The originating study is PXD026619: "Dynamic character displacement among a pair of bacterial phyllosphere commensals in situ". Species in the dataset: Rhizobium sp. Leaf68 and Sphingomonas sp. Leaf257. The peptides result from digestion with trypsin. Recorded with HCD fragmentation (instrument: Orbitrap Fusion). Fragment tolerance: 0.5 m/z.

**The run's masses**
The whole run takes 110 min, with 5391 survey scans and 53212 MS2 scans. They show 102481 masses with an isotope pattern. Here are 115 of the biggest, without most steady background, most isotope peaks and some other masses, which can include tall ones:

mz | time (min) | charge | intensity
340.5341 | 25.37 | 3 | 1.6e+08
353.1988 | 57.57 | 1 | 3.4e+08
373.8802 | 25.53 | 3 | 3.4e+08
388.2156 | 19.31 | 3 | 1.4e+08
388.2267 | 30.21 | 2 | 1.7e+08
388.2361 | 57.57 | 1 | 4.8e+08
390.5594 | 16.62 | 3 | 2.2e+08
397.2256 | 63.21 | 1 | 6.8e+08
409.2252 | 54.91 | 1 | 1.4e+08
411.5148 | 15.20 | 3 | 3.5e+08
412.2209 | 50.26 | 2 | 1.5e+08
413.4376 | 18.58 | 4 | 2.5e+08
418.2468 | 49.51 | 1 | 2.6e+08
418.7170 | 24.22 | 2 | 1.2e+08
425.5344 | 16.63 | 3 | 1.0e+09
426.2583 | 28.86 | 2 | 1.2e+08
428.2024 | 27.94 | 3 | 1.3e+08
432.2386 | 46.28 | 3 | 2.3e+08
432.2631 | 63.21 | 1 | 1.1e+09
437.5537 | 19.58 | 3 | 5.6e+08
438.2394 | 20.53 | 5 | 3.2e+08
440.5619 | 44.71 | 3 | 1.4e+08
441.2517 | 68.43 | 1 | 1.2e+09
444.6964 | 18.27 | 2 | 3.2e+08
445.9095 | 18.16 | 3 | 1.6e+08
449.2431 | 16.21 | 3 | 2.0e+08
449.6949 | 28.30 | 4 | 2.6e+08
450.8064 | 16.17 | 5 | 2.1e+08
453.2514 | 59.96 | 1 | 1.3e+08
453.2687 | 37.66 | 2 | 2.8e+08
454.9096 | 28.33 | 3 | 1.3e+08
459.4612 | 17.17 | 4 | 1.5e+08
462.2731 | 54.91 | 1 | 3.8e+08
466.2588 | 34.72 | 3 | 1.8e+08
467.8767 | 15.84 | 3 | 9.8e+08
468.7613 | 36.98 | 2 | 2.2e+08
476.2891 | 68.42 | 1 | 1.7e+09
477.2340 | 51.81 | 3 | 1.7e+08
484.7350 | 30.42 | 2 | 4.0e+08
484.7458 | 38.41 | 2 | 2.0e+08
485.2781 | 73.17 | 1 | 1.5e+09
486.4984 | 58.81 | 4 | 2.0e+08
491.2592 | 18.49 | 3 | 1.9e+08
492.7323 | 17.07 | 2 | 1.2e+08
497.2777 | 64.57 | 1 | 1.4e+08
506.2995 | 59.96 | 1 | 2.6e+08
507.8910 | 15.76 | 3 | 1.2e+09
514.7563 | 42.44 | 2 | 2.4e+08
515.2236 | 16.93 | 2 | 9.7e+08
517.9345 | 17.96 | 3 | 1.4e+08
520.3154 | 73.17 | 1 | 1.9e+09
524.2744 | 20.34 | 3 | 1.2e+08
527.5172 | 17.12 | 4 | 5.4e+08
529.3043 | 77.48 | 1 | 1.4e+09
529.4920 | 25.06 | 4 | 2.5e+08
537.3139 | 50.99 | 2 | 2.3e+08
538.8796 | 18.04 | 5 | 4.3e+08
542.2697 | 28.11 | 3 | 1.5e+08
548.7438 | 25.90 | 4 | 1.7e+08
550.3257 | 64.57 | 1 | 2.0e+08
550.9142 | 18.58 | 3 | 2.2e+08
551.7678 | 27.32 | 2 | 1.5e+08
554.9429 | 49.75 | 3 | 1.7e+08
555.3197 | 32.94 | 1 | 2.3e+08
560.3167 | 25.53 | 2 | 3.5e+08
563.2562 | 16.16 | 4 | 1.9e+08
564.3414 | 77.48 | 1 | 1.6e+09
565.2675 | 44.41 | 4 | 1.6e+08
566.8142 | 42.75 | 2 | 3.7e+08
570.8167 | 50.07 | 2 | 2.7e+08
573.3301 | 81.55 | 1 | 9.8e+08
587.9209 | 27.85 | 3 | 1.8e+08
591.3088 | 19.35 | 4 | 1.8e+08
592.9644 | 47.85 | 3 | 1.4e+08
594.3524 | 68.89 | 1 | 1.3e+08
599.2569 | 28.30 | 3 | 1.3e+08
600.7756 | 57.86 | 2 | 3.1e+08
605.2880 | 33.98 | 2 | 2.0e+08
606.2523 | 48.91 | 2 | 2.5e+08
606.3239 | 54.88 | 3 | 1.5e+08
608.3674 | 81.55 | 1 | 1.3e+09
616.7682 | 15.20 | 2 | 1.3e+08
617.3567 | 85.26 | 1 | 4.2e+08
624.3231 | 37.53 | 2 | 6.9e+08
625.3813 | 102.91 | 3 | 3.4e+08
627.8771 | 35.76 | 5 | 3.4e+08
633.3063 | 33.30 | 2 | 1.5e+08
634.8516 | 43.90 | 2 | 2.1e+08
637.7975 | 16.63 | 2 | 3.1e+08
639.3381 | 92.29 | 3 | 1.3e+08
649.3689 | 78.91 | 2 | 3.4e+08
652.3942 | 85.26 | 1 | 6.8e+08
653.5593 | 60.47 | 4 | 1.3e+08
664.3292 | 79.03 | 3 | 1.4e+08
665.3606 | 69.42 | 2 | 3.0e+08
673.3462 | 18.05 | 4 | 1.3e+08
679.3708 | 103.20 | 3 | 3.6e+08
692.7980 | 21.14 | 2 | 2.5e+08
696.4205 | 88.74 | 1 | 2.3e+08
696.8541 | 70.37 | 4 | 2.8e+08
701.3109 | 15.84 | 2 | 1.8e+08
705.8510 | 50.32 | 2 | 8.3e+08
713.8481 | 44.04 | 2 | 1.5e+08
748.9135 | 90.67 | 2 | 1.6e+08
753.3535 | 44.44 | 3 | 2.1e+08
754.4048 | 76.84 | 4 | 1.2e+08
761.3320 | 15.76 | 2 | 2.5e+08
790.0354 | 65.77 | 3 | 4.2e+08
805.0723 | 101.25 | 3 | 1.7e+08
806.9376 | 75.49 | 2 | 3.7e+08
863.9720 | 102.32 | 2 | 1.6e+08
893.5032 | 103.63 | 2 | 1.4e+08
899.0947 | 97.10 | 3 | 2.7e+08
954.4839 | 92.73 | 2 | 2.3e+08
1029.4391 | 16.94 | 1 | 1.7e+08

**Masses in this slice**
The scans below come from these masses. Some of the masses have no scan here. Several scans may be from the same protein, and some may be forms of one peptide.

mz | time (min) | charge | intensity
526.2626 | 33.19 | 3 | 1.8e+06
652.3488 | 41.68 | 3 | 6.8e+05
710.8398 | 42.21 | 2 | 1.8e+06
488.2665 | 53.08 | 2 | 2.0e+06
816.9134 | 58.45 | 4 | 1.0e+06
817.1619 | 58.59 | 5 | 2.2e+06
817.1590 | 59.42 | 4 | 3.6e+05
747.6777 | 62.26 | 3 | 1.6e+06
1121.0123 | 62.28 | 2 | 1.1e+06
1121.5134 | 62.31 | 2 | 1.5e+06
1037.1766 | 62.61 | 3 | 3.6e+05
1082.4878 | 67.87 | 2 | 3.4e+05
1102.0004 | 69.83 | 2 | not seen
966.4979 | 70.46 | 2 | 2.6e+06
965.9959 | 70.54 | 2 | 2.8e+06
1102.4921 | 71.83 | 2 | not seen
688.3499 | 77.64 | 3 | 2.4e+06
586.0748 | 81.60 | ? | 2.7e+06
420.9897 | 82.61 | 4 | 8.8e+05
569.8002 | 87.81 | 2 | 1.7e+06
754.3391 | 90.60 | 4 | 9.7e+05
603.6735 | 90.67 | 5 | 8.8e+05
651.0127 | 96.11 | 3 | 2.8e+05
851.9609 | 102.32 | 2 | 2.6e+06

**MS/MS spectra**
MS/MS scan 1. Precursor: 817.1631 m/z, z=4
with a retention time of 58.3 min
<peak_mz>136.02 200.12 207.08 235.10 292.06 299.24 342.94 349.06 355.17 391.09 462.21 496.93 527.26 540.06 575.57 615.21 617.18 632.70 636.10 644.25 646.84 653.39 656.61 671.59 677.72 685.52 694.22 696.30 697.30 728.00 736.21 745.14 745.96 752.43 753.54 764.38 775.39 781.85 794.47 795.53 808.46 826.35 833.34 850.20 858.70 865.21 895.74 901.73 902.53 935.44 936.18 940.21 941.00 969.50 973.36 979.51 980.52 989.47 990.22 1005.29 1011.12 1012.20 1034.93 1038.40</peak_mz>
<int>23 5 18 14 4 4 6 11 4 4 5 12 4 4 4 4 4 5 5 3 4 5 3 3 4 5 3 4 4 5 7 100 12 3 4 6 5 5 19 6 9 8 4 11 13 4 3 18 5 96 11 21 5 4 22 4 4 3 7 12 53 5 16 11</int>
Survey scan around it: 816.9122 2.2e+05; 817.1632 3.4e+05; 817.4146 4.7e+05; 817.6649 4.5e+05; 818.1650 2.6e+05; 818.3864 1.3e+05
Peak assignments: 745.14 [y13(2+)], 794.47 [y14(2+) +V], 858.70 [y15(2+) +Q], 940.21 [y16(2+) +Y], 901.73 [y24(3+)], 935.44 [y25(3+) +T], 1011.12 [y27(3+) +NI], 1034.93 [y28(3+) +A], 235.10 [b2 +YA], 349.06 [b3 +N], 462.21 [b4 +I], 833.34 [b7 +TNR], 775.39 [b14(2+)], 969.50 [b9-18], 207.08 [a2], 1038.40 [y18-18(2+) or y18-17(2+)], 136.02 [immonium Y]
Peptide call: YANITNRPGANDVYQVPQNASYNIVNGRR at M+1 (0.98)

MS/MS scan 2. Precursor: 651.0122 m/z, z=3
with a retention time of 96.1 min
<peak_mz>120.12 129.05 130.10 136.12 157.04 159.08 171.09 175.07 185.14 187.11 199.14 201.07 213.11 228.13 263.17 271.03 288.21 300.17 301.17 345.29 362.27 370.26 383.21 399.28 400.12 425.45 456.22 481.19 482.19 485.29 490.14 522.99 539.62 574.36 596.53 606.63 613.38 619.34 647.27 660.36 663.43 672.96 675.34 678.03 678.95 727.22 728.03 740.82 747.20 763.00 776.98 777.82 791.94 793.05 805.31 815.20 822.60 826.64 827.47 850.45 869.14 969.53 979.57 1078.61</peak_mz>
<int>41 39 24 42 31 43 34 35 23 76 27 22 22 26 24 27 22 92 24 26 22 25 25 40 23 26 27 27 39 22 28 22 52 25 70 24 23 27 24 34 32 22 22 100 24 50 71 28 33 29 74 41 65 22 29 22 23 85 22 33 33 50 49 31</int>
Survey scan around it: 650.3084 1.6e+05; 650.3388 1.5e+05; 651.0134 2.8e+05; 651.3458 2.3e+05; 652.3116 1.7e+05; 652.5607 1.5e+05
Peak assignments: 175.07 [y1 +R], 345.29 [y3 +VA], 482.19 [y4 +H], 619.34 [y5 +H], 850.45 [y7 +C[Carbamidomethyl]A], 979.57 [y8 +E], 490.14 [y8(2+)], 1078.61 [y9 +V], 539.62 [y9(2+)], 596.53 [y10(2+) +L], 678.03 [y11(2+) +Y], 727.22 [y12(2+) +V], 485.29 [y12(3+)], 776.98 [y13(2+) +V], 826.64 [y14(2+) +V], 187.11 [b2 +DA], 300.17 [b3 +I], 399.28 [b4 +V], 157.04 [y1-18], 228.13 [y2-18], 159.08 [a2], 136.12 [immonium Y]
Peptide call: DAIVVVYLVEC[Carbamidomethyl]AHHVAR (0.99)

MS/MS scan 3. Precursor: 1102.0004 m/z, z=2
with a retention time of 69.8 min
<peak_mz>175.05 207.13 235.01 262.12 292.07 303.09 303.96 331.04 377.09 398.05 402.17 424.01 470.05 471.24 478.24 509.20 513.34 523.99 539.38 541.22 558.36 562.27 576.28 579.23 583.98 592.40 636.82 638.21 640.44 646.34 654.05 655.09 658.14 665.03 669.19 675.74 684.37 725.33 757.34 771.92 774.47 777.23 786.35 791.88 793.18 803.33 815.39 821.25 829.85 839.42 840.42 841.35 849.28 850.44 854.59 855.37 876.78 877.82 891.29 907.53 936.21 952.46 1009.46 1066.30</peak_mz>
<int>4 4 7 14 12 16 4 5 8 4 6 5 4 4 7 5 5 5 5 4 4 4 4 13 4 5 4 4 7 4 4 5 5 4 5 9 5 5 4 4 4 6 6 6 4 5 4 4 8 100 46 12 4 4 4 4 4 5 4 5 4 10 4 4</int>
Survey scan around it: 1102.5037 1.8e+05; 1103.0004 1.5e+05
Peak assignments: 175.05 [y1 +R], 262.12 [y2 +S], 478.24 [y4 +TD], 579.23 [y5 +T], 839.42 [y7 +PY], 952.46 [y8 +I], 235.01 [b2 +AY], 292.07 [b3 +G], 850.44 [b9], 562.27 [y5-17], 725.33 [y6-17], 207.13 [a2], 840.42 [y7 13C]
Peptide call: AYGIC[Carbamidomethyl]GGNGQC[Carbamidomethyl]LIPYTTDSR (0.99)

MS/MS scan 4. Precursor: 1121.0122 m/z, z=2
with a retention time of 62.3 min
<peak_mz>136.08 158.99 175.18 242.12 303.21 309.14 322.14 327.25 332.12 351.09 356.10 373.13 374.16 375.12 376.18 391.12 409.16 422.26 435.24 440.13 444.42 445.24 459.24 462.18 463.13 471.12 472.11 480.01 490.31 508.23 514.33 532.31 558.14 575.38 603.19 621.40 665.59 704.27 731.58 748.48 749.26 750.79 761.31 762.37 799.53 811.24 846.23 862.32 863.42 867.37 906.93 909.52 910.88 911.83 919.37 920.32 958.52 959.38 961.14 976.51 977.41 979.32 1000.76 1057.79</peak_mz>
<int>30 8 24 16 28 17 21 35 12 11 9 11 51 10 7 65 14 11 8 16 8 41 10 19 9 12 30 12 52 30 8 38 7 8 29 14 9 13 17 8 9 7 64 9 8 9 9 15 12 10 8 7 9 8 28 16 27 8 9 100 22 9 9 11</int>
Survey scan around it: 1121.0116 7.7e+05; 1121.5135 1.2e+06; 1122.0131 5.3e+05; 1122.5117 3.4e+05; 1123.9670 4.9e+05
Peak assignments: 175.18 [y1 +R], 303.21 [y2 +Q], 374.16 [y3 +A], 445.24 [y4 +A], 532.31 [y5 +S], 704.27 [y7 +GD], 761.31 [y8 +G], 862.32 [y9 +T], 919.37 [y10 +G], 976.51 [y11 +G], 867.37 [y17(2+)], 322.14 [b3 +SAY], 409.16 [b4 +S], 508.23 [b5 +V], 621.40 [b6 +L], 749.26 [b7 +Q], 863.42 [b8 +N], 356.10 [y3-18], 514.33 [y5-18], 391.12 [b4-18], 490.31 [b5-18], 136.08 [immonium Y], 375.12 [y3 13C], 762.37 [y8 13C], 920.32 [y10 13C], 977.41 [y11 13C]
Peptide call: SAYSVLQNDTWGGTGGDSAAQR (0.99)

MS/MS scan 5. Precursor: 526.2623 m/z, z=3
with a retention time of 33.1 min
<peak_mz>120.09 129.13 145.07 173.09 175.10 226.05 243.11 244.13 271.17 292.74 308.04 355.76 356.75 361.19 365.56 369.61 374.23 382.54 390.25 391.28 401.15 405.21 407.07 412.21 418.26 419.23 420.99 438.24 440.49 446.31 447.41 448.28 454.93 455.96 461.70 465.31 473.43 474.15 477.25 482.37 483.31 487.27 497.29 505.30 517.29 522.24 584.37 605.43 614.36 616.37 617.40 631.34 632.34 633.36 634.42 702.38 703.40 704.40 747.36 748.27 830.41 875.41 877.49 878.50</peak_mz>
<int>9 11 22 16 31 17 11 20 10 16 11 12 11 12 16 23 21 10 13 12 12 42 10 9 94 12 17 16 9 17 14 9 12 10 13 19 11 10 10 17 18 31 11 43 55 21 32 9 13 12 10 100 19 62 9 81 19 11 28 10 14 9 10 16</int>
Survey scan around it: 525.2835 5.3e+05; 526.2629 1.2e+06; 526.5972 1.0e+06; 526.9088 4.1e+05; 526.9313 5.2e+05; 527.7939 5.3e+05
Peak assignments: 175.10 [y1 +R], 361.19 [y2 +W], 517.29 [y4 +VG], 631.34 [y5 +N], 702.38 [y6 +A], 830.41 [y7 +Q], 271.17 [b2 +RN], 505.30 [b4 +FS], 633.36 [b5 +Q], 747.36 [b6 +N], 374.23 [b6(2+)], 875.41 [b7 +Q], 438.24 [b7(2+)], 614.36 [y5-17], 487.27 [b4-18], 129.13 [a1], 390.25 [a3], 477.25 [a4], 418.26 [y3 or b3], 120.09 [immonium F], 632.34 [y5 13C], 634.42 [b5 13C], 703.40 [y6 13C], 748.27 [b6 13C]
Peptide call: RNFSQNQANVGWR (0.99)

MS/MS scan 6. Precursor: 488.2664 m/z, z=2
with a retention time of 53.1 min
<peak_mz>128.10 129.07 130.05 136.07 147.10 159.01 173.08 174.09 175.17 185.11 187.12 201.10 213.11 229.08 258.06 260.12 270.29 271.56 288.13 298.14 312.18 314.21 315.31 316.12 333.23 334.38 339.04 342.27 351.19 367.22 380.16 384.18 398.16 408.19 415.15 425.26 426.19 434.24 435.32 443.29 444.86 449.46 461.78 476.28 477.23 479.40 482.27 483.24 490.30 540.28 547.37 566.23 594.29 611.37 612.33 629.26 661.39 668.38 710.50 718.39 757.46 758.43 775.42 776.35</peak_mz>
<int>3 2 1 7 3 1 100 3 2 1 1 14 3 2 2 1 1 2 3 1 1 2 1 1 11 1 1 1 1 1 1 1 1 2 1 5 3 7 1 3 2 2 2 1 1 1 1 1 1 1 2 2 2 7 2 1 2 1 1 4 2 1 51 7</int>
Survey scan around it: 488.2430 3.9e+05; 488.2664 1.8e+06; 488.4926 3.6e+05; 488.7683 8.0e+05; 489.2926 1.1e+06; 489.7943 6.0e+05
Peak assignments: 147.10 [y1 +K], 333.23 [y2 +W], 434.24 [y3 +T], 718.39 [y6 +GNL], 775.42 [y7 +G], 201.10 [b2 +SL], 173.08 [a2], 435.32 [y3 13C], 776.35 [y7 13C]
Peptide call: SLGGNLTWK (0.99)

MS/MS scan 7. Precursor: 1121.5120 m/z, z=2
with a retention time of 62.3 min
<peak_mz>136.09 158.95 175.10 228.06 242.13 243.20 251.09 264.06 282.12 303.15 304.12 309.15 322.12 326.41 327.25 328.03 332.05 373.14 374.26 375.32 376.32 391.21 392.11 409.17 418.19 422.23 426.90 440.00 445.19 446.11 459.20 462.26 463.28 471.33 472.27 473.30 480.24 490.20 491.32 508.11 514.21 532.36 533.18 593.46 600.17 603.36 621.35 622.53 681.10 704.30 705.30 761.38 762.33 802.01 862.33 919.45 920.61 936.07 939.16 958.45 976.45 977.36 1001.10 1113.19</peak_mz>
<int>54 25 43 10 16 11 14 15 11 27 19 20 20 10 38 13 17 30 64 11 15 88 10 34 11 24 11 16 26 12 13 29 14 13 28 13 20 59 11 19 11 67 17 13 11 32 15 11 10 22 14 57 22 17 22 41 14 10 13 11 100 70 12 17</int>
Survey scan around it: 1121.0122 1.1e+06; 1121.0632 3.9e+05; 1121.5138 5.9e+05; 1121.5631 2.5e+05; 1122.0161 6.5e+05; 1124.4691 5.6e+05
Peak assignments: 175.10 [y1 +R], 303.15 [y2 +Q], 374.26 [y3 +A], 445.19 [y4 +A], 532.36 [y5 +S], 704.30 [y7 +GD], 761.38 [y8 +G], 862.33 [y9 +T], 919.45 [y10 +G], 976.45 [y11 +G], 322.12 [b3 +SAY], 409.17 [b4 +S], 508.11 [b5 +V], 621.35 [b6 +L], 958.45 [y11-18], 391.21 [b4-18], 490.20 [b5-18], 603.36 [b6-18], 480.24 [a5], 136.09 [immonium Y], 375.32 [y3 13C], 392.11 [b4-18 13C], 491.32 [b5-18 13C], 533.18 [y5 13C], 762.33 [y8 13C], 920.61 [y10 13C], 977.36 [y11 13C]
Peptide call: SAYSVLQNDTWGGTGGDSAAQR at M+1 (0.95)

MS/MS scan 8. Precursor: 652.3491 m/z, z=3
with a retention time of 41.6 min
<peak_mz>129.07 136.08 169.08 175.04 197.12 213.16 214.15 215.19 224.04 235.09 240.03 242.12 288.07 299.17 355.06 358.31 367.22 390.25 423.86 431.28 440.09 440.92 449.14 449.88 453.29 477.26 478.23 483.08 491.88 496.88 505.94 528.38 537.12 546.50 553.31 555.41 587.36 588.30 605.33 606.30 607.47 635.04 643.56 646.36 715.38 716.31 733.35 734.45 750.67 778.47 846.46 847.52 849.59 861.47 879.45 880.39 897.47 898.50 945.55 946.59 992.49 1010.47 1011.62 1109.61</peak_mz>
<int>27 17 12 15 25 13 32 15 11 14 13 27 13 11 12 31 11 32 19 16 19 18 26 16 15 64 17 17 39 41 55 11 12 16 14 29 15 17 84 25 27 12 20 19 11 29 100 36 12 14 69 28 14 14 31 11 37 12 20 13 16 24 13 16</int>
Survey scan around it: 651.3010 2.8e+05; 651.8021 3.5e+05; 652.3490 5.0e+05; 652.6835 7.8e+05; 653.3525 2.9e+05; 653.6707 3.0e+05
Peak assignments: 175.04 [y1 +R], 390.25 [y4 +GGT], 477.26 [y5 +S], 605.33 [y6 +Q], 733.35 [y7 +Q], 367.22 [y7(2+)], 846.46 [y8 +I], 423.86 [y8(2+)], 945.55 [y9 +V], 849.59 [y16(2+)], 897.47 [b8], 1010.47 [b9 +I], 505.94 [b9(2+)], 1109.61 [b10 +V], 555.41 [b10(2+)], 588.30 [y6-17], 715.38 [y7-18], 716.31 [y7-17], 453.29 [b4-18], 778.47 [b7-18], 879.45 [b8-18], 992.49 [b9-18], 496.88 [b9-18(2+)], 546.50 [b10-18(2+)], 646.36 [precursor-18(3+)], 478.23 [y5 13C], 606.30 [y6 13C], 734.45 [y7 13C], 847.52 [y8 13C], 898.50 [b8 13C], 946.59 [y9 13C], 1011.62 [b9 13C]
Peptide call: EQGRPVETIVIQQSGGTR (0.99)

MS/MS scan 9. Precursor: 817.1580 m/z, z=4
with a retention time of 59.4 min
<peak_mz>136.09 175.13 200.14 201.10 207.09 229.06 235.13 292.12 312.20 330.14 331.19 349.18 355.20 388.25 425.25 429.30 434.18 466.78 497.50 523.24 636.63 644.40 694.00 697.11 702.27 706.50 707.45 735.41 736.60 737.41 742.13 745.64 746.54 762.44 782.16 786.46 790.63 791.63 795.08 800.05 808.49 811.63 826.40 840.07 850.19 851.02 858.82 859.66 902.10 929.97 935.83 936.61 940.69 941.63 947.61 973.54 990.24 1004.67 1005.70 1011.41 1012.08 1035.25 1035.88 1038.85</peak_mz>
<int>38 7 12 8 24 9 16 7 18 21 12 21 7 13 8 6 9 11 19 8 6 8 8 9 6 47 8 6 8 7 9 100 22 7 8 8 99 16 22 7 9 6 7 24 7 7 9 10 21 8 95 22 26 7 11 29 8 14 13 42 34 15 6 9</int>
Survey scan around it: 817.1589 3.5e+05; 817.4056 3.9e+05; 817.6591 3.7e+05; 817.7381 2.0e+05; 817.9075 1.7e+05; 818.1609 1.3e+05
Peak assignments: 175.13 [y1 +R], 388.25 [y3 +GR], 697.11 [y12(2+)], 745.64 [y13(2+) +P], 795.08 [y14(2+) +V], 858.82 [y15(2+) +Q], 940.69 [y16(2+) +Y], 990.24 [y17(2+) +V], 902.10 [y24(3+)], 935.83 [y25(3+) +T], 973.54 [y26(3+) +I], 1011.41 [y27(3+) +N], 1035.25 [y28(3+) +A], 235.13 [b2 +YA], 349.18 [b3 +N], 644.40 [b12(2+)], 694.00 [b13(2+) +V], 850.19 [y15-18(2+)], 207.09 [a2], 136.09 [immonium Y]
Peptide call: YANITNRPGANDVYQVPQNASYNIVN[Deamidated]GRR (0.75); YANITNRPGANDVYQVPQN[Deamidated]ASYNIVNGRR (0.10); YANITNRPGANDVYQVPQNASYN[Deamidated]IVNGRR (0.10)
Positional isomers that this scan does not fully resolve.

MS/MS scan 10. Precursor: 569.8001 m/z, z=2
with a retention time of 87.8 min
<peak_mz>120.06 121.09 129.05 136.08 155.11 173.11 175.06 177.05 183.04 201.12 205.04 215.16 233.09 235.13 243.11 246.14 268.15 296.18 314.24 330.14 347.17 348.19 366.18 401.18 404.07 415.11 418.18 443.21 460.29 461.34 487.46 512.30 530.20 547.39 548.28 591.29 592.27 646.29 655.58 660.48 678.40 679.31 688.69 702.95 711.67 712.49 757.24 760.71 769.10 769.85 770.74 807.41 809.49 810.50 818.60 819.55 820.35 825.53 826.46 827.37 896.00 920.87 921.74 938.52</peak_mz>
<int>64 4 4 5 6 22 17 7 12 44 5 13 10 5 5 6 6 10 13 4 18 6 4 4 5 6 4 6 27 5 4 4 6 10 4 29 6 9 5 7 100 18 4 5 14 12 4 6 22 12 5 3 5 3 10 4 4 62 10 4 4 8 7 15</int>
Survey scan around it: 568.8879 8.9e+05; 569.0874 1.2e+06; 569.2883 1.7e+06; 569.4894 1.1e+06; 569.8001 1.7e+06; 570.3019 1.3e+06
Peak assignments: 175.06 [y1 +R], 246.14 [y2 +A], 347.17 [y3 +T], 460.29 [y4 +L], 591.29 [y5 +M], 678.40 [y6 +S], 825.53 [y7 +F], 938.52 [y8 +L], 201.12 [b2 +EA], 314.24 [b3 +L], 548.28 [b5 +FS], 330.14 [y3-17], 807.41 [y7-18], 183.04 [b2-18], 296.18 [b3-18], 530.20 [b5-18], 173.11 [a2], 120.06 [immonium F], 592.27 [y5 13C], 826.46 [y7 13C]
Peptide call: EALFSMLTAR (0.99)

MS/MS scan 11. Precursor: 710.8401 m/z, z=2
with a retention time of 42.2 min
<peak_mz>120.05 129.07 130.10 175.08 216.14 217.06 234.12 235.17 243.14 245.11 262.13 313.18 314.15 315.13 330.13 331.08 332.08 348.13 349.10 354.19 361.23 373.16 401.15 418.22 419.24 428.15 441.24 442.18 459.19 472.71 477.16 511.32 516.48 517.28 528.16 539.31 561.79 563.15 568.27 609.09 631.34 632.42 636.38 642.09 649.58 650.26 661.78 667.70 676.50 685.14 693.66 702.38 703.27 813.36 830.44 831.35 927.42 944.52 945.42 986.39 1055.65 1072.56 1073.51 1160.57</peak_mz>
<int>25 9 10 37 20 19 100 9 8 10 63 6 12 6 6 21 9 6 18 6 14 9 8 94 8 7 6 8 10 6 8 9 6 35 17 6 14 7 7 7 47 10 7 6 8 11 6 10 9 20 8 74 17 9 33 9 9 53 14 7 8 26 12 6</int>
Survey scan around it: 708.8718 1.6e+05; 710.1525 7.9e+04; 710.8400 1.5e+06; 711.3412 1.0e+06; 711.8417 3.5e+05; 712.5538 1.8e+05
Relative to scan 5, this peptide measures about 156.10 Da lighter. The peaks in common include that scan's y1, y2, y4, y5, y6 and y7. Moved by the same mass: that scan's b4 to 349.10 (b3 here), b5 to 477.16 (b4 here).
Peak assignments: 175.08 [y1 +R], 361.23 [y2 +W], 418.22 [y3 +G], 517.28 [y4 +V], 631.34 [y5 +N], 702.38 [y6 +A], 830.44 [y7 +Q], 944.52 [y8 +N], 472.71 [y8(2+)], 1072.56 [y9 +Q], 262.13 [b2 +NF], 349.10 [b3 +S], 477.16 [b4 +Q], 401.15 [y3-17], 813.36 [y7-17], 927.42 [y8-17], 245.11 [b2-17], 331.08 [b3-18], 459.19 [b4-18], 986.39 [b9-17], 234.12 [a2], 563.15 [a5], 120.05 [immonium F], 419.24 [y3 13C], 632.42 [y5 13C], 703.27 [y6 13C], 831.35 [y7 13C], 945.42 [y8 13C], 1073.51 [y9 13C]
Peptide call: NFSQNQANVGWR (0.99)

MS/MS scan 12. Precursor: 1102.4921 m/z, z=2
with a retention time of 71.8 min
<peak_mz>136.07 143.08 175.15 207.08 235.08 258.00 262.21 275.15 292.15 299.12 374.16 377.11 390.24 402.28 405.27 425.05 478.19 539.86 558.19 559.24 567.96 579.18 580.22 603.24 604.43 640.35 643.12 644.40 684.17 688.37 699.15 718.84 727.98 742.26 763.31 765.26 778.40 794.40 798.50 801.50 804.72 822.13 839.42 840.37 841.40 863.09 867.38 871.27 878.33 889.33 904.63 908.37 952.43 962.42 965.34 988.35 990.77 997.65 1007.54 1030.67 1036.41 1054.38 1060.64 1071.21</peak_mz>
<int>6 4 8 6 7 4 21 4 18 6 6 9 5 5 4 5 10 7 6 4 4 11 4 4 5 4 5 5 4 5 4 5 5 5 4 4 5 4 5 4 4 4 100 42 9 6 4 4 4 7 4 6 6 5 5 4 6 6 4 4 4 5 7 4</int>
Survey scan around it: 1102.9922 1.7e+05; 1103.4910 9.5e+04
Against scan 3, this peptide measures about 0.98 Da heavier. Recurring here: scan 3's b2, b3, y1, y2, y4, y5, y7 and y8.
Peak assignments: 175.15 [y1 +R], 262.21 [y2 +S], 377.11 [y3 +D], 478.19 [y4 +T], 579.18 [y5 +T], 742.26 [y6 +Y], 839.42 [y7 +P], 952.43 [y8 +I], 763.31 [y13(2+)], 235.08 [b2 +AY], 292.15 [b3 +G], 405.27 [b4 +I], 794.40 [b8], 962.42 [b10-17], 207.08 [a2], 136.07 [immonium Y], 580.22 [y5 13C], 840.37 [y7 13C]
Peptide call: AYGIC[Carbamidomethyl]GGN[Deamidated]GQC[Carbamidomethyl]LIPYTTDSR (0.90)

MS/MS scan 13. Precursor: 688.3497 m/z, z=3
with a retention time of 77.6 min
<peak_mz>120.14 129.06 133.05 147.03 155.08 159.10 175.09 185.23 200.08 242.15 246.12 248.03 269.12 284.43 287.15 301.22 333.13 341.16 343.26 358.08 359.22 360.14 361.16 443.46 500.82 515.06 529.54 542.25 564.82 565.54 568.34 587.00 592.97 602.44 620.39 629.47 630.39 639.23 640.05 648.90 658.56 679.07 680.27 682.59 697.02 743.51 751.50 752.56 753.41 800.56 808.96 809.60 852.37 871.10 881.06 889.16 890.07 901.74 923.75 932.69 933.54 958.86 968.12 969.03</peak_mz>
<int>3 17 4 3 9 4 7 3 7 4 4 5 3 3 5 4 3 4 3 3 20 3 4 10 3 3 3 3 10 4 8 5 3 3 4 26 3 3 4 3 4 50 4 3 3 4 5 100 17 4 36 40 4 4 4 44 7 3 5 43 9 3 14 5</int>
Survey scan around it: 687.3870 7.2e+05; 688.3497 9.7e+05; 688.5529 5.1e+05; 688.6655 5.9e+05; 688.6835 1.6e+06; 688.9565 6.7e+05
Peak assignments: 175.09 [y1 +R], 359.22 [y3 +AL], 443.46 [y8(2+)], 500.82 [y9(2+) +D], 564.82 [y10(2+) +Q], 629.47 [y11(2+) +E], 679.07 [y12(2+) +V], 752.56 [y13(2+) +F], 808.96 [y14(2+) +L], 889.16 [y15(2+) +C[Carbamidomethyl]], 932.69 [y16(2+) +S], 968.12 [y17(2+) +A], 129.06 [b2 +GA], 200.08 [b3 +A], 287.15 [b4 +S], 269.12 [b4-18], 542.25 [b6-18], 120.14 [immonium F], 360.14 [y3 13C]
Peptide call: GAASC[Carbamidomethyl]LFVEQDRAALDALR (0.99)

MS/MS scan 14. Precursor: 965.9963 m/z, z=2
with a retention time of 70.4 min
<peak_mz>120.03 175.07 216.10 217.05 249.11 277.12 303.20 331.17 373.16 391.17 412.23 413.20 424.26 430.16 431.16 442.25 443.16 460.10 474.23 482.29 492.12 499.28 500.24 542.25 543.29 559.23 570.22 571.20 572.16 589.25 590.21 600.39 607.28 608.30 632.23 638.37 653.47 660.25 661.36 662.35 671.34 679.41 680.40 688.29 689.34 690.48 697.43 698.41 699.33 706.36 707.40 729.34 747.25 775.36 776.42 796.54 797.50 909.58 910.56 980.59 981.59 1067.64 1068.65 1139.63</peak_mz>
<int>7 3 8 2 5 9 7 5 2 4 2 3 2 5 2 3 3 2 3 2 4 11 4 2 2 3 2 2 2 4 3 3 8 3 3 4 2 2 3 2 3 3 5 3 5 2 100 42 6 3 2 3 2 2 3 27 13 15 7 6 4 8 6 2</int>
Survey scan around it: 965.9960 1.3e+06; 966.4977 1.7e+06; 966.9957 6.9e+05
Peak assignments: 175.07 [y1 +R], 303.20 [y3 +GA], 499.28 [y5 +PV], 600.39 [y6 +T], 697.43 [y7 +P], 796.54 [y8 +V], 909.58 [y9 +L], 980.59 [y10 +A], 1067.64 [y11 +S], 277.12 [b2 +FE], 391.17 [b3 +N], 492.12 [b4 +T], 607.28 [b5 +D], 706.36 [b6 +V], 679.41 [y7-18], 680.40 [y7-17], 373.16 [b3-18], 474.23 [b4-18], 589.25 [b5-18], 688.29 [b6-18], 689.34 [b6-17], 775.36 [b7-18], 776.42 [b7-17], 249.11 [a2], 500.24 [y5 13C], 608.30 [b5 13C], 690.48 [b6-17 13C], 698.41 [y7 13C], 797.50 [y8 13C], 910.56 [y9 13C], 981.59 [y10 13C], 1068.65 [y11 13C]
Peptide call: FENTDVSASALVPTPVGAR (0.99)

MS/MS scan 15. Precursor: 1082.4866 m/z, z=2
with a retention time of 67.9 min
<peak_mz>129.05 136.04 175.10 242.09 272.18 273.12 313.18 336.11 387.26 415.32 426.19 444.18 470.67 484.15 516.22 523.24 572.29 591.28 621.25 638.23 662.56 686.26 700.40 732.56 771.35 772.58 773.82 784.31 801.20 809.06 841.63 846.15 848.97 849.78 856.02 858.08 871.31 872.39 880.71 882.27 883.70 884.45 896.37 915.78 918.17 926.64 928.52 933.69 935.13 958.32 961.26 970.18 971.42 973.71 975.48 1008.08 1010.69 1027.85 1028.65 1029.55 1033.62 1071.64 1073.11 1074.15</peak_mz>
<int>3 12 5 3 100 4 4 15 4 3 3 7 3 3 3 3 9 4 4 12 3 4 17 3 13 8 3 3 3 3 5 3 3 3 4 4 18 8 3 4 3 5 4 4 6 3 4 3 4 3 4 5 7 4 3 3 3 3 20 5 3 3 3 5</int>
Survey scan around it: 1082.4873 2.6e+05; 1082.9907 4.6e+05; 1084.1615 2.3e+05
Peak assignments: 175.10 [y1 +R], 272.18 [y2 +P], 387.26 [y3 +D], 444.18 [y4 +G], 572.29 [y5 +Q], 700.40 [y6 +Q], 771.35 [y7 +A], 884.45 [y8 +L], 971.42 [y9 +S], 1028.65 [y10 +G], 336.11 [b3 +DGY], 426.19 [y4-18], 136.04 [immonium Y], 1029.55 [y10 13C]
Peptide call: DGYLGSENNWGSLAQQGDPR (0.99)

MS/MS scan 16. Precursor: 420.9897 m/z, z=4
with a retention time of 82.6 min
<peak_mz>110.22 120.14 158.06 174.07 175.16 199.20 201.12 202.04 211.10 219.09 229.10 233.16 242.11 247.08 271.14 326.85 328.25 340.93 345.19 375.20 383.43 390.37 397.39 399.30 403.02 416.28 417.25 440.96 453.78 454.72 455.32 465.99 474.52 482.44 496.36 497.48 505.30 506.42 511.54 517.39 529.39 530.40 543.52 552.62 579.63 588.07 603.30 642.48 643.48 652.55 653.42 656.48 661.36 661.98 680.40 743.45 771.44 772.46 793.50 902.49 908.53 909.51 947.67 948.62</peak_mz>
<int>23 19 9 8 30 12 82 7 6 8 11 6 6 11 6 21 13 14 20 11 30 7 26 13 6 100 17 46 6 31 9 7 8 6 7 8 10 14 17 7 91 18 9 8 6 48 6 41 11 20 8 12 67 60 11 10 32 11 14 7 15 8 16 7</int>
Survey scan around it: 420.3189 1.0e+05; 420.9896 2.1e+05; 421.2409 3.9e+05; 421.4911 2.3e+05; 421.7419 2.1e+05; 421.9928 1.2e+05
Peak assignments: 175.16 [y1 +R], 345.19 [y3 +GL], 416.28 [y4 +A], 529.39 [y5 +I], 642.48 [y6 +L], 390.37 [y7(2+) +H], 947.67 [y9 +PA], 474.52 [y9(2+)], 552.62 [y10(2+) +R], 588.07 [y11(2+) +A], 661.36 [y12(2+) +F], 517.39 [y14(3+) +DL], 247.08 [b2 +MD], 902.49 [b8], 271.14 [y2-17], 328.25 [y3-17], 399.30 [y4-17], 229.10 [b2-18], 219.09 [a2], 110.22 [immonium H], 120.14 [immonium F], 417.25 [y4 13C], 530.40 [y5 13C], 643.48 [y6 13C], 948.62 [y9 13C]
Peptide call: MDLFARPAHLIAGLR (0.99)

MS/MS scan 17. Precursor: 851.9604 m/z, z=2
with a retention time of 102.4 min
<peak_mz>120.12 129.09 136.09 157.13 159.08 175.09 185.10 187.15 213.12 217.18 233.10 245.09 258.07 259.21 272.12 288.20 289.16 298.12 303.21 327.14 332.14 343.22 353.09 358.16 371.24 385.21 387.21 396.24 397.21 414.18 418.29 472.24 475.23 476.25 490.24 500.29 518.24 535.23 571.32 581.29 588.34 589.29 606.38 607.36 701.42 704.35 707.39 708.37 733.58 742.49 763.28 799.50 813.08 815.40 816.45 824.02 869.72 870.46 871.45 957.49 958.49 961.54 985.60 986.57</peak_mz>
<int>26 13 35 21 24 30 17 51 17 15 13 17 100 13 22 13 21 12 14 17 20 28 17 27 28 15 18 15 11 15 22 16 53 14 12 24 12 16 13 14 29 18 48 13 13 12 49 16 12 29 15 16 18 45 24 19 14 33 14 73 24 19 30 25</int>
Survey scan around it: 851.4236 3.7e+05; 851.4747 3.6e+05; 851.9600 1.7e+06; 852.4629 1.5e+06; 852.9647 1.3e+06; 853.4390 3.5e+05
Peak assignments: 175.09 [y1 +R], 289.16 [y2 +N], 418.29 [y3 +E], 475.23 [y4 +G], 588.34 [y5 +L], 701.42 [y6 +I], 815.40 [y7 +N], 985.60 [y9 +GI], 187.15 [b2 +SV], 258.07 [b3 +A], 371.24 [b4 +I], 518.24 [b5 +F], 157.13 [y1-18], 272.12 [y2-17], 500.29 [b5-18], 870.46 [b9-18], 159.08 [a2], 343.22 [a4], 490.24 [a5], 571.32 [b6-18 or y5-17], 120.12 [immonium F], 476.25 [y4 13C], 816.45 [y7 13C], 871.45 [b9-18 13C]
Peptide call: SVAIFAEGINILGENR (0.99)

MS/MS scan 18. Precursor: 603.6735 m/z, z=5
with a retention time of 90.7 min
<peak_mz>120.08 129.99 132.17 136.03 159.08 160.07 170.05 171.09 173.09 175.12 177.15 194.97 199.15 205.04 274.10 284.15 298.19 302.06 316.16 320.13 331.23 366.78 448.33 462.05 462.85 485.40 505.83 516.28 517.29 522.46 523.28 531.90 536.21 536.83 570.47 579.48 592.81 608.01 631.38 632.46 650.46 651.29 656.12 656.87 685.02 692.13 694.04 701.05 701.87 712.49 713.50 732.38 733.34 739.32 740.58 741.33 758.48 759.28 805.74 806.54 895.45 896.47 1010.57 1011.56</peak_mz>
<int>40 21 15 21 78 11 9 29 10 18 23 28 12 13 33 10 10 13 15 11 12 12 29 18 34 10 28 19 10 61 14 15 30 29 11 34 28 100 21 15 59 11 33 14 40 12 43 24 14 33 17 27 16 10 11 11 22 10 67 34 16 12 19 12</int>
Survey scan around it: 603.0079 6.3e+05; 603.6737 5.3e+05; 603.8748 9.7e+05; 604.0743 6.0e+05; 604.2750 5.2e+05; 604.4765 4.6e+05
Peak assignments: 175.12 [y1 +R], 274.10 [y2 +V], 516.28 [y4 +NK], 631.38 [y5 +D], 316.16 [y5(2+)], 732.38 [y6 +T], 366.78 [y6(2+)], 895.45 [y7 +Y], 448.33 [y7(2+)], 1010.57 [y8 +D], 579.48 [y9(2+) +F], 608.01 [y10(2+) +G], 758.48 [y12(2+) +DW], 194.97 [b2 +GH], 739.32 [b6], 536.21 [b9(2+) +QGF], 592.81 [b10(2+) +L], 650.46 [b11(2+) +D], 694.04 [b12(2+) +S], 462.85 [b8(2+) or b12(3+)], 505.83 [y8(2+) or y12(3+)], 120.08 [immonium F], 136.03 [immonium Y], 159.08 [immonium W], 733.34 [y6 13C], 1011.56 [y8 13C]
Peptide call: GHYDHEQGFLDSLDWGFDYTDNKVR (0.99)

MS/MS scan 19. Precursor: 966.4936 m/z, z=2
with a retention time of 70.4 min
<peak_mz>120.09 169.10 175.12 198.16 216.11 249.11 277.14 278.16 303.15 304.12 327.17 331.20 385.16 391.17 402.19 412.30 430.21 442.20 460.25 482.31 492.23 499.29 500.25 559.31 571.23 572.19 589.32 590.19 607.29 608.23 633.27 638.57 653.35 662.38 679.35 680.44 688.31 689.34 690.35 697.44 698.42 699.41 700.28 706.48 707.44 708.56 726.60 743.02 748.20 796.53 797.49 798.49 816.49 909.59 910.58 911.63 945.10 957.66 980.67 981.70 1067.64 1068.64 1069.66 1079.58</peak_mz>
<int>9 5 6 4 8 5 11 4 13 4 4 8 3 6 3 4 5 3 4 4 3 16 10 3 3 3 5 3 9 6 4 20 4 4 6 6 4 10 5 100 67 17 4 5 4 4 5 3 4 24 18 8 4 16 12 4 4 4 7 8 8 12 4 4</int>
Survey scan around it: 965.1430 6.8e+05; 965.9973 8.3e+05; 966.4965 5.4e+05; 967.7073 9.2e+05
Peak assignments: 175.12 [y1 +R], 303.15 [y3 +GA], 402.19 [y4 +V], 499.29 [y5 +P], 697.44 [y7 +PT], 796.53 [y8 +V], 909.59 [y9 +L], 980.67 [y10 +A], 1067.64 [y11 +S], 277.14 [b2 +FE], 391.17 [b3 +N], 492.23 [b4 +T], 607.29 [b5 +D], 385.16 [y4-17], 679.35 [y7-18], 680.44 [y7-17], 589.32 [b5-18], 688.31 [b6-18], 689.34 [b6-17], 249.11 [a2], 690.35 [b6-17 13C], 910.58 [y9 13C]
Peptide call: FENTDVSASALVPTPVGAR at M+1 (0.90)

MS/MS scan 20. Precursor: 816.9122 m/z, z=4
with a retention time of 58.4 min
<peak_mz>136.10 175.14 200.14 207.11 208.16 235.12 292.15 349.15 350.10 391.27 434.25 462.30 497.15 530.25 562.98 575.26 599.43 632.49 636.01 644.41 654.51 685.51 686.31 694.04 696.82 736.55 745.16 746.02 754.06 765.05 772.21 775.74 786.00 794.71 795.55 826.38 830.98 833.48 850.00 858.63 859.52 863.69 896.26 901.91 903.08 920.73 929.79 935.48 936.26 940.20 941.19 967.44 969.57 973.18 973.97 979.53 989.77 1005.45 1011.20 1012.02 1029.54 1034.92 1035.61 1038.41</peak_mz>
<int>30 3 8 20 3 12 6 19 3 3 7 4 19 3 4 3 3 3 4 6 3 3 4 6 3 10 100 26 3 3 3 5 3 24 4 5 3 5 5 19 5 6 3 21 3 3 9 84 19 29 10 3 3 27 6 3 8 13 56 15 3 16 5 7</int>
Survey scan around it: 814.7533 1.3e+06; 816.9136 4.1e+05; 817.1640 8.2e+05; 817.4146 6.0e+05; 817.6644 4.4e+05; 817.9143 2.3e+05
Peak assignments: 175.14 [y1 +R], 745.16 [y13(2+)], 794.71 [y14(2+) +V], 858.63 [y15(2+) +Q], 940.20 [y16(2+) +Y], 989.77 [y17(2+) +V], 736.55 [y19(3+) +ND], 935.48 [y25(3+)], 973.18 [y26(3+) +I], 1011.20 [y27(3+) +N], 1034.92 [y28(3+) +A], 235.12 [b2 +YA], 349.15 [b3 +N], 462.30 [b4 +I], 833.48 [b7 +TNR], 969.57 [b9-18], 207.11 [a2], 136.10 [immonium Y], 350.10 [b3 13C]
Peptide call: YANITNRPGANDVYQVPQNASYNIVNGRR (0.99)

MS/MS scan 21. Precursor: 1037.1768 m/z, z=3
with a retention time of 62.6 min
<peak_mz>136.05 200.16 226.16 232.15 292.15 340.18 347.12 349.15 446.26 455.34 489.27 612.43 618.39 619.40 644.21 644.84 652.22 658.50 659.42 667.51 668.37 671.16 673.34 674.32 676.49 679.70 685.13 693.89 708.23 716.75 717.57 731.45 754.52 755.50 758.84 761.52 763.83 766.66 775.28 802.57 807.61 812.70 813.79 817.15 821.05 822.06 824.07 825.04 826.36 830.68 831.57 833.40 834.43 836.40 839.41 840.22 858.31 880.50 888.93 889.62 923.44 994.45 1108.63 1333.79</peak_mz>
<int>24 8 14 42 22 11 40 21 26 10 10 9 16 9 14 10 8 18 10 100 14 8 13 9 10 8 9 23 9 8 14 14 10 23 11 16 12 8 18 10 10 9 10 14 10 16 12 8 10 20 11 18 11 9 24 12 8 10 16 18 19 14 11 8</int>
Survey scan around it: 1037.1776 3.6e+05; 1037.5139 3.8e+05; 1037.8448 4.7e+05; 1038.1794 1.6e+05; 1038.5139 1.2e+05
Against scan 20, the neutral mass is about 155.11 Da lighter. Recurring here: scan 20's b3 and b7. Moved by the same mass, divided by the ion's charge: scan 20's y13(2+) to 667.51 (y12(2+) here).
Peak assignments: 232.15 [y2 +GR], 347.12 [y3 +N[Deamidated]], 446.26 [y4 +V], 673.34 [y6 +NI], 836.40 [y7 +Y], 923.44 [y8 +S], 994.45 [y9 +A], 1108.63 [y10 +N], 1333.79 [y12 +PQ], 667.51 [y12(2+)], 349.15 [b3 +YAN], 833.40 [b7], 644.21 [b12(2+)], 693.89 [b13(2+) +V], 775.28 [b14(2+) +Y], 839.41 [b15(2+) +Q], 888.93 [b16(2+) +V], 136.05 [immonium Y], 834.43 [b7 13C]
Peptide call: YANITNRPGANDVYQVPQNASYNIVN[Deamidated]GR (0.99)

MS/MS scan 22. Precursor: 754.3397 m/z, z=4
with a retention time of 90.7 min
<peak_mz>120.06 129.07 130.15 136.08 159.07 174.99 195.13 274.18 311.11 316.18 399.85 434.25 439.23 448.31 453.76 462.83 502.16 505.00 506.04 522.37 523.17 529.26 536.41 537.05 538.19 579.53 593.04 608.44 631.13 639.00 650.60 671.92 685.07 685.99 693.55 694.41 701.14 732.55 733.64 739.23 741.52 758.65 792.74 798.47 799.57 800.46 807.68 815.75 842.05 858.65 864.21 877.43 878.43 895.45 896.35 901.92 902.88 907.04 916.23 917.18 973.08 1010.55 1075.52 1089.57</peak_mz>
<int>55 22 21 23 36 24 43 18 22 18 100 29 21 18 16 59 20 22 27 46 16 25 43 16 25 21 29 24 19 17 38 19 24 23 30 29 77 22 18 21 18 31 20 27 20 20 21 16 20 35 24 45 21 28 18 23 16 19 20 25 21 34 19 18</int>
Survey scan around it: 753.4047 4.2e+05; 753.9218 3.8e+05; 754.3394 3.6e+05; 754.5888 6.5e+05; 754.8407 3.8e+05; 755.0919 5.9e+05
Same neutral mass as scan 18, in a different charge state and at about the same time. Recurring here: scan 18's y2, y5(2+), y6, y7, y7(2+), y8, y9(2+) and y12(2+).
Peak assignments: 174.99 [y1 +R], 274.18 [y2 +V], 316.18 [y5(2+) +DNK], 732.55 [y6 +T], 895.45 [y7 +Y], 448.31 [y7(2+)], 1010.55 [y8 +D], 579.53 [y9(2+) +F], 701.14 [y11(2+) +WG], 758.65 [y12(2+) +D], 858.65 [y14(2+) +SL], 916.23 [y15(2+) +D], 195.13 [b2 +GH], 739.23 [b6], 434.25 [b7(2+) +Q], 462.83 [b8(2+) +G], 536.41 [b9(2+) +F], 593.04 [b10(2+) +L], 650.60 [b11(2+) +D], 741.52 [b13-18(2+)], 506.04 [y8(2+) or y12(3+)], 120.06 [immonium F], 136.08 [immonium Y], 159.07 [immonium W], 896.35 [y7 13C]
Peptide call: GHYDHEQGFLDSLDWGFDYTDNKVR (0.99)

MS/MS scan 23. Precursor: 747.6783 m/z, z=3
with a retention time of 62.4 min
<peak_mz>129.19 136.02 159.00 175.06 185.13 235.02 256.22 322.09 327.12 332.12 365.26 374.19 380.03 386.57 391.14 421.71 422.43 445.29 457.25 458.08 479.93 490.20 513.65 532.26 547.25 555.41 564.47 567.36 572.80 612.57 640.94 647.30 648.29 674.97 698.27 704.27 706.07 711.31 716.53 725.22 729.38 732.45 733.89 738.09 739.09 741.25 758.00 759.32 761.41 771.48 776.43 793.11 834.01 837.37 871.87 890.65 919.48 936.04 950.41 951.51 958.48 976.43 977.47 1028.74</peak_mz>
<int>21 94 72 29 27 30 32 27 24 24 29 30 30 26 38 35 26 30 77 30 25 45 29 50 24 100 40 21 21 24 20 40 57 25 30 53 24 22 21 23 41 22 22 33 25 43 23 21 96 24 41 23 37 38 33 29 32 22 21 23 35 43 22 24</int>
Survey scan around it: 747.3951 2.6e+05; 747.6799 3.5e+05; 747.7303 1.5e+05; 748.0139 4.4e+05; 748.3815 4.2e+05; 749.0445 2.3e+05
The same neutral mass as scan 4, in a different charge state and at about the same time. The peaks in common include that scan's y1, y3, y4, y5, y7, y8, y10 and y11.
Peak assignments: 175.06 [y1 +R], 374.19 [y3 +AQ], 445.29 [y4 +A], 532.26 [y5 +S], 647.30 [y6 +D], 704.27 [y7 +G], 761.41 [y8 +G], 919.48 [y10 +GT], 976.43 [y11 +G], 322.09 [b3 +SAY], 741.25 [b14(2+)], 572.80 [y12-18(2+)], 951.51 [y19-18(2+)], 391.14 [b4-18], 950.41 [a9], 136.02 [immonium Y], 977.47 [y11 13C]
Peptide call: SAYSVLQNDTWGGTGGDSAAQR (0.99)

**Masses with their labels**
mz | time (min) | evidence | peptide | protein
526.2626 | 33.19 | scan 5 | RNFSQNQANVGWR | TonB-dependent receptor (A0A147IK61)
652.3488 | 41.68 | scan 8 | EQGRPVETIVIQQSGGTR | UxaA family hydrolase (A0ABU5LQ83)
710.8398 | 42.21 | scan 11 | NFSQNQANVGWR | TonB-dependent receptor (A0A147IK61)
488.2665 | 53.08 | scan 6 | SLGGNLTWK | TonB-dependent receptor (A0A147IK61)
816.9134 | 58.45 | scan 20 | YANITNRPGANDVYQVPQNASYNIVNGRR | TonB-dependent receptor (A0A147IK61)
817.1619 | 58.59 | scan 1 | YANITNRPGANDVYQVPQNASYNIVNGRR at M+1 | TonB-dependent receptor (A0A147IK61)
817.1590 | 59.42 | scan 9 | YANITNRPGANDVYQVPQNASYNIVN[Deamidated]GRR (site uncertain) | TonB-dependent receptor (A0A147IK61)
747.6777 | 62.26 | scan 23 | SAYSVLQNDTWGGTGGDSAAQR | TonB-dependent receptor (A0A147IK61)
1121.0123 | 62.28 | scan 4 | SAYSVLQNDTWGGTGGDSAAQR | TonB-dependent receptor (A0A147IK61)
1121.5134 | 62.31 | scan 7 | SAYSVLQNDTWGGTGGDSAAQR at M+1 | TonB-dependent receptor (A0A147IK61)
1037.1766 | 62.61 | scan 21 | YANITNRPGANDVYQVPQNASYNIVN[Deamidated]GR | TonB-dependent receptor (A0A147IK61)
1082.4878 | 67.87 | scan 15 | DGYLGSENNWGSLAQQGDPR | TonB-dependent receptor (A0A147IK61)
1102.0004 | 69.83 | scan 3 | AYGIC[Carbamidomethyl]GGNGQC[Carbamidomethyl]LIPYTTDSR | TonB-dependent receptor (A0A147IK61)
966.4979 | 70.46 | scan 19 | FENTDVSASALVPTPVGAR at M+1 | TonB-dependent receptor (A0A147IK61)
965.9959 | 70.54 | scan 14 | FENTDVSASALVPTPVGAR | TonB-dependent receptor (A0A147IK61)
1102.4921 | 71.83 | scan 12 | AYGIC[Carbamidomethyl]GGN[Deamidated]GQC[Carbamidomethyl]LIPYTTDSR | TonB-dependent receptor (A0A147IK61)
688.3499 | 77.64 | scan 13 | GAASC[Carbamidomethyl]LFVEQDRAALDALR | rsmD
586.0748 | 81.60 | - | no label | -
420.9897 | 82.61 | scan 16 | MDLFARPAHLIAGLR | TonB-dependent receptor (A0A147IK61)
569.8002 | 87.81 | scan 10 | EALFSMLTAR | rsmD
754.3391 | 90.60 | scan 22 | GHYDHEQGFLDSLDWGFDYTDNKVR | TonB-dependent receptor (A0A147IK61)
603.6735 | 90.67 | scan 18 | GHYDHEQGFLDSLDWGFDYTDNKVR | TonB-dependent receptor (A0A147IK61)
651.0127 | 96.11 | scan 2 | DAIVVVYLVEC[Carbamidomethyl]AHHVAR | UxaA family hydrolase (A0ABU5LQ83)
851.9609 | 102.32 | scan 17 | SVAIFAEGINILGENR | TonB-dependent receptor (A0A147IK61)

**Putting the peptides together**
- Scans 1, 3, 4, 5, 6, 7, 9, 11, 12, 14, 15, 16, 17, 18, 19, 20, 21, 22 and 23: 12 peptides of TonB-dependent receptor (SB4_17310, A0A147IK61, Sphingomonas sanguinis). These scans cover residues 253-314, 402-410, 500-546, 597-616, 632-665 and 971-986 of its 1014 residues.
- Scans 2 and 8: 2 peptides of UxaA family hydrolase (N4G62_07525, A0ABU5LQ83, Sphingomonas sanguinis). These scans cover residues 24-40 and 102-119 of its 407 residues.
- Scans 10 and 13: 2 peptides of 16S rRNA (Guanine(966)-N(2))-methyltransferase RsmD (rsmD, A0ABU5LKX8, Sphingomonas sanguinis). These scans cover residues 30-39 and 66-84 of its 178 residues.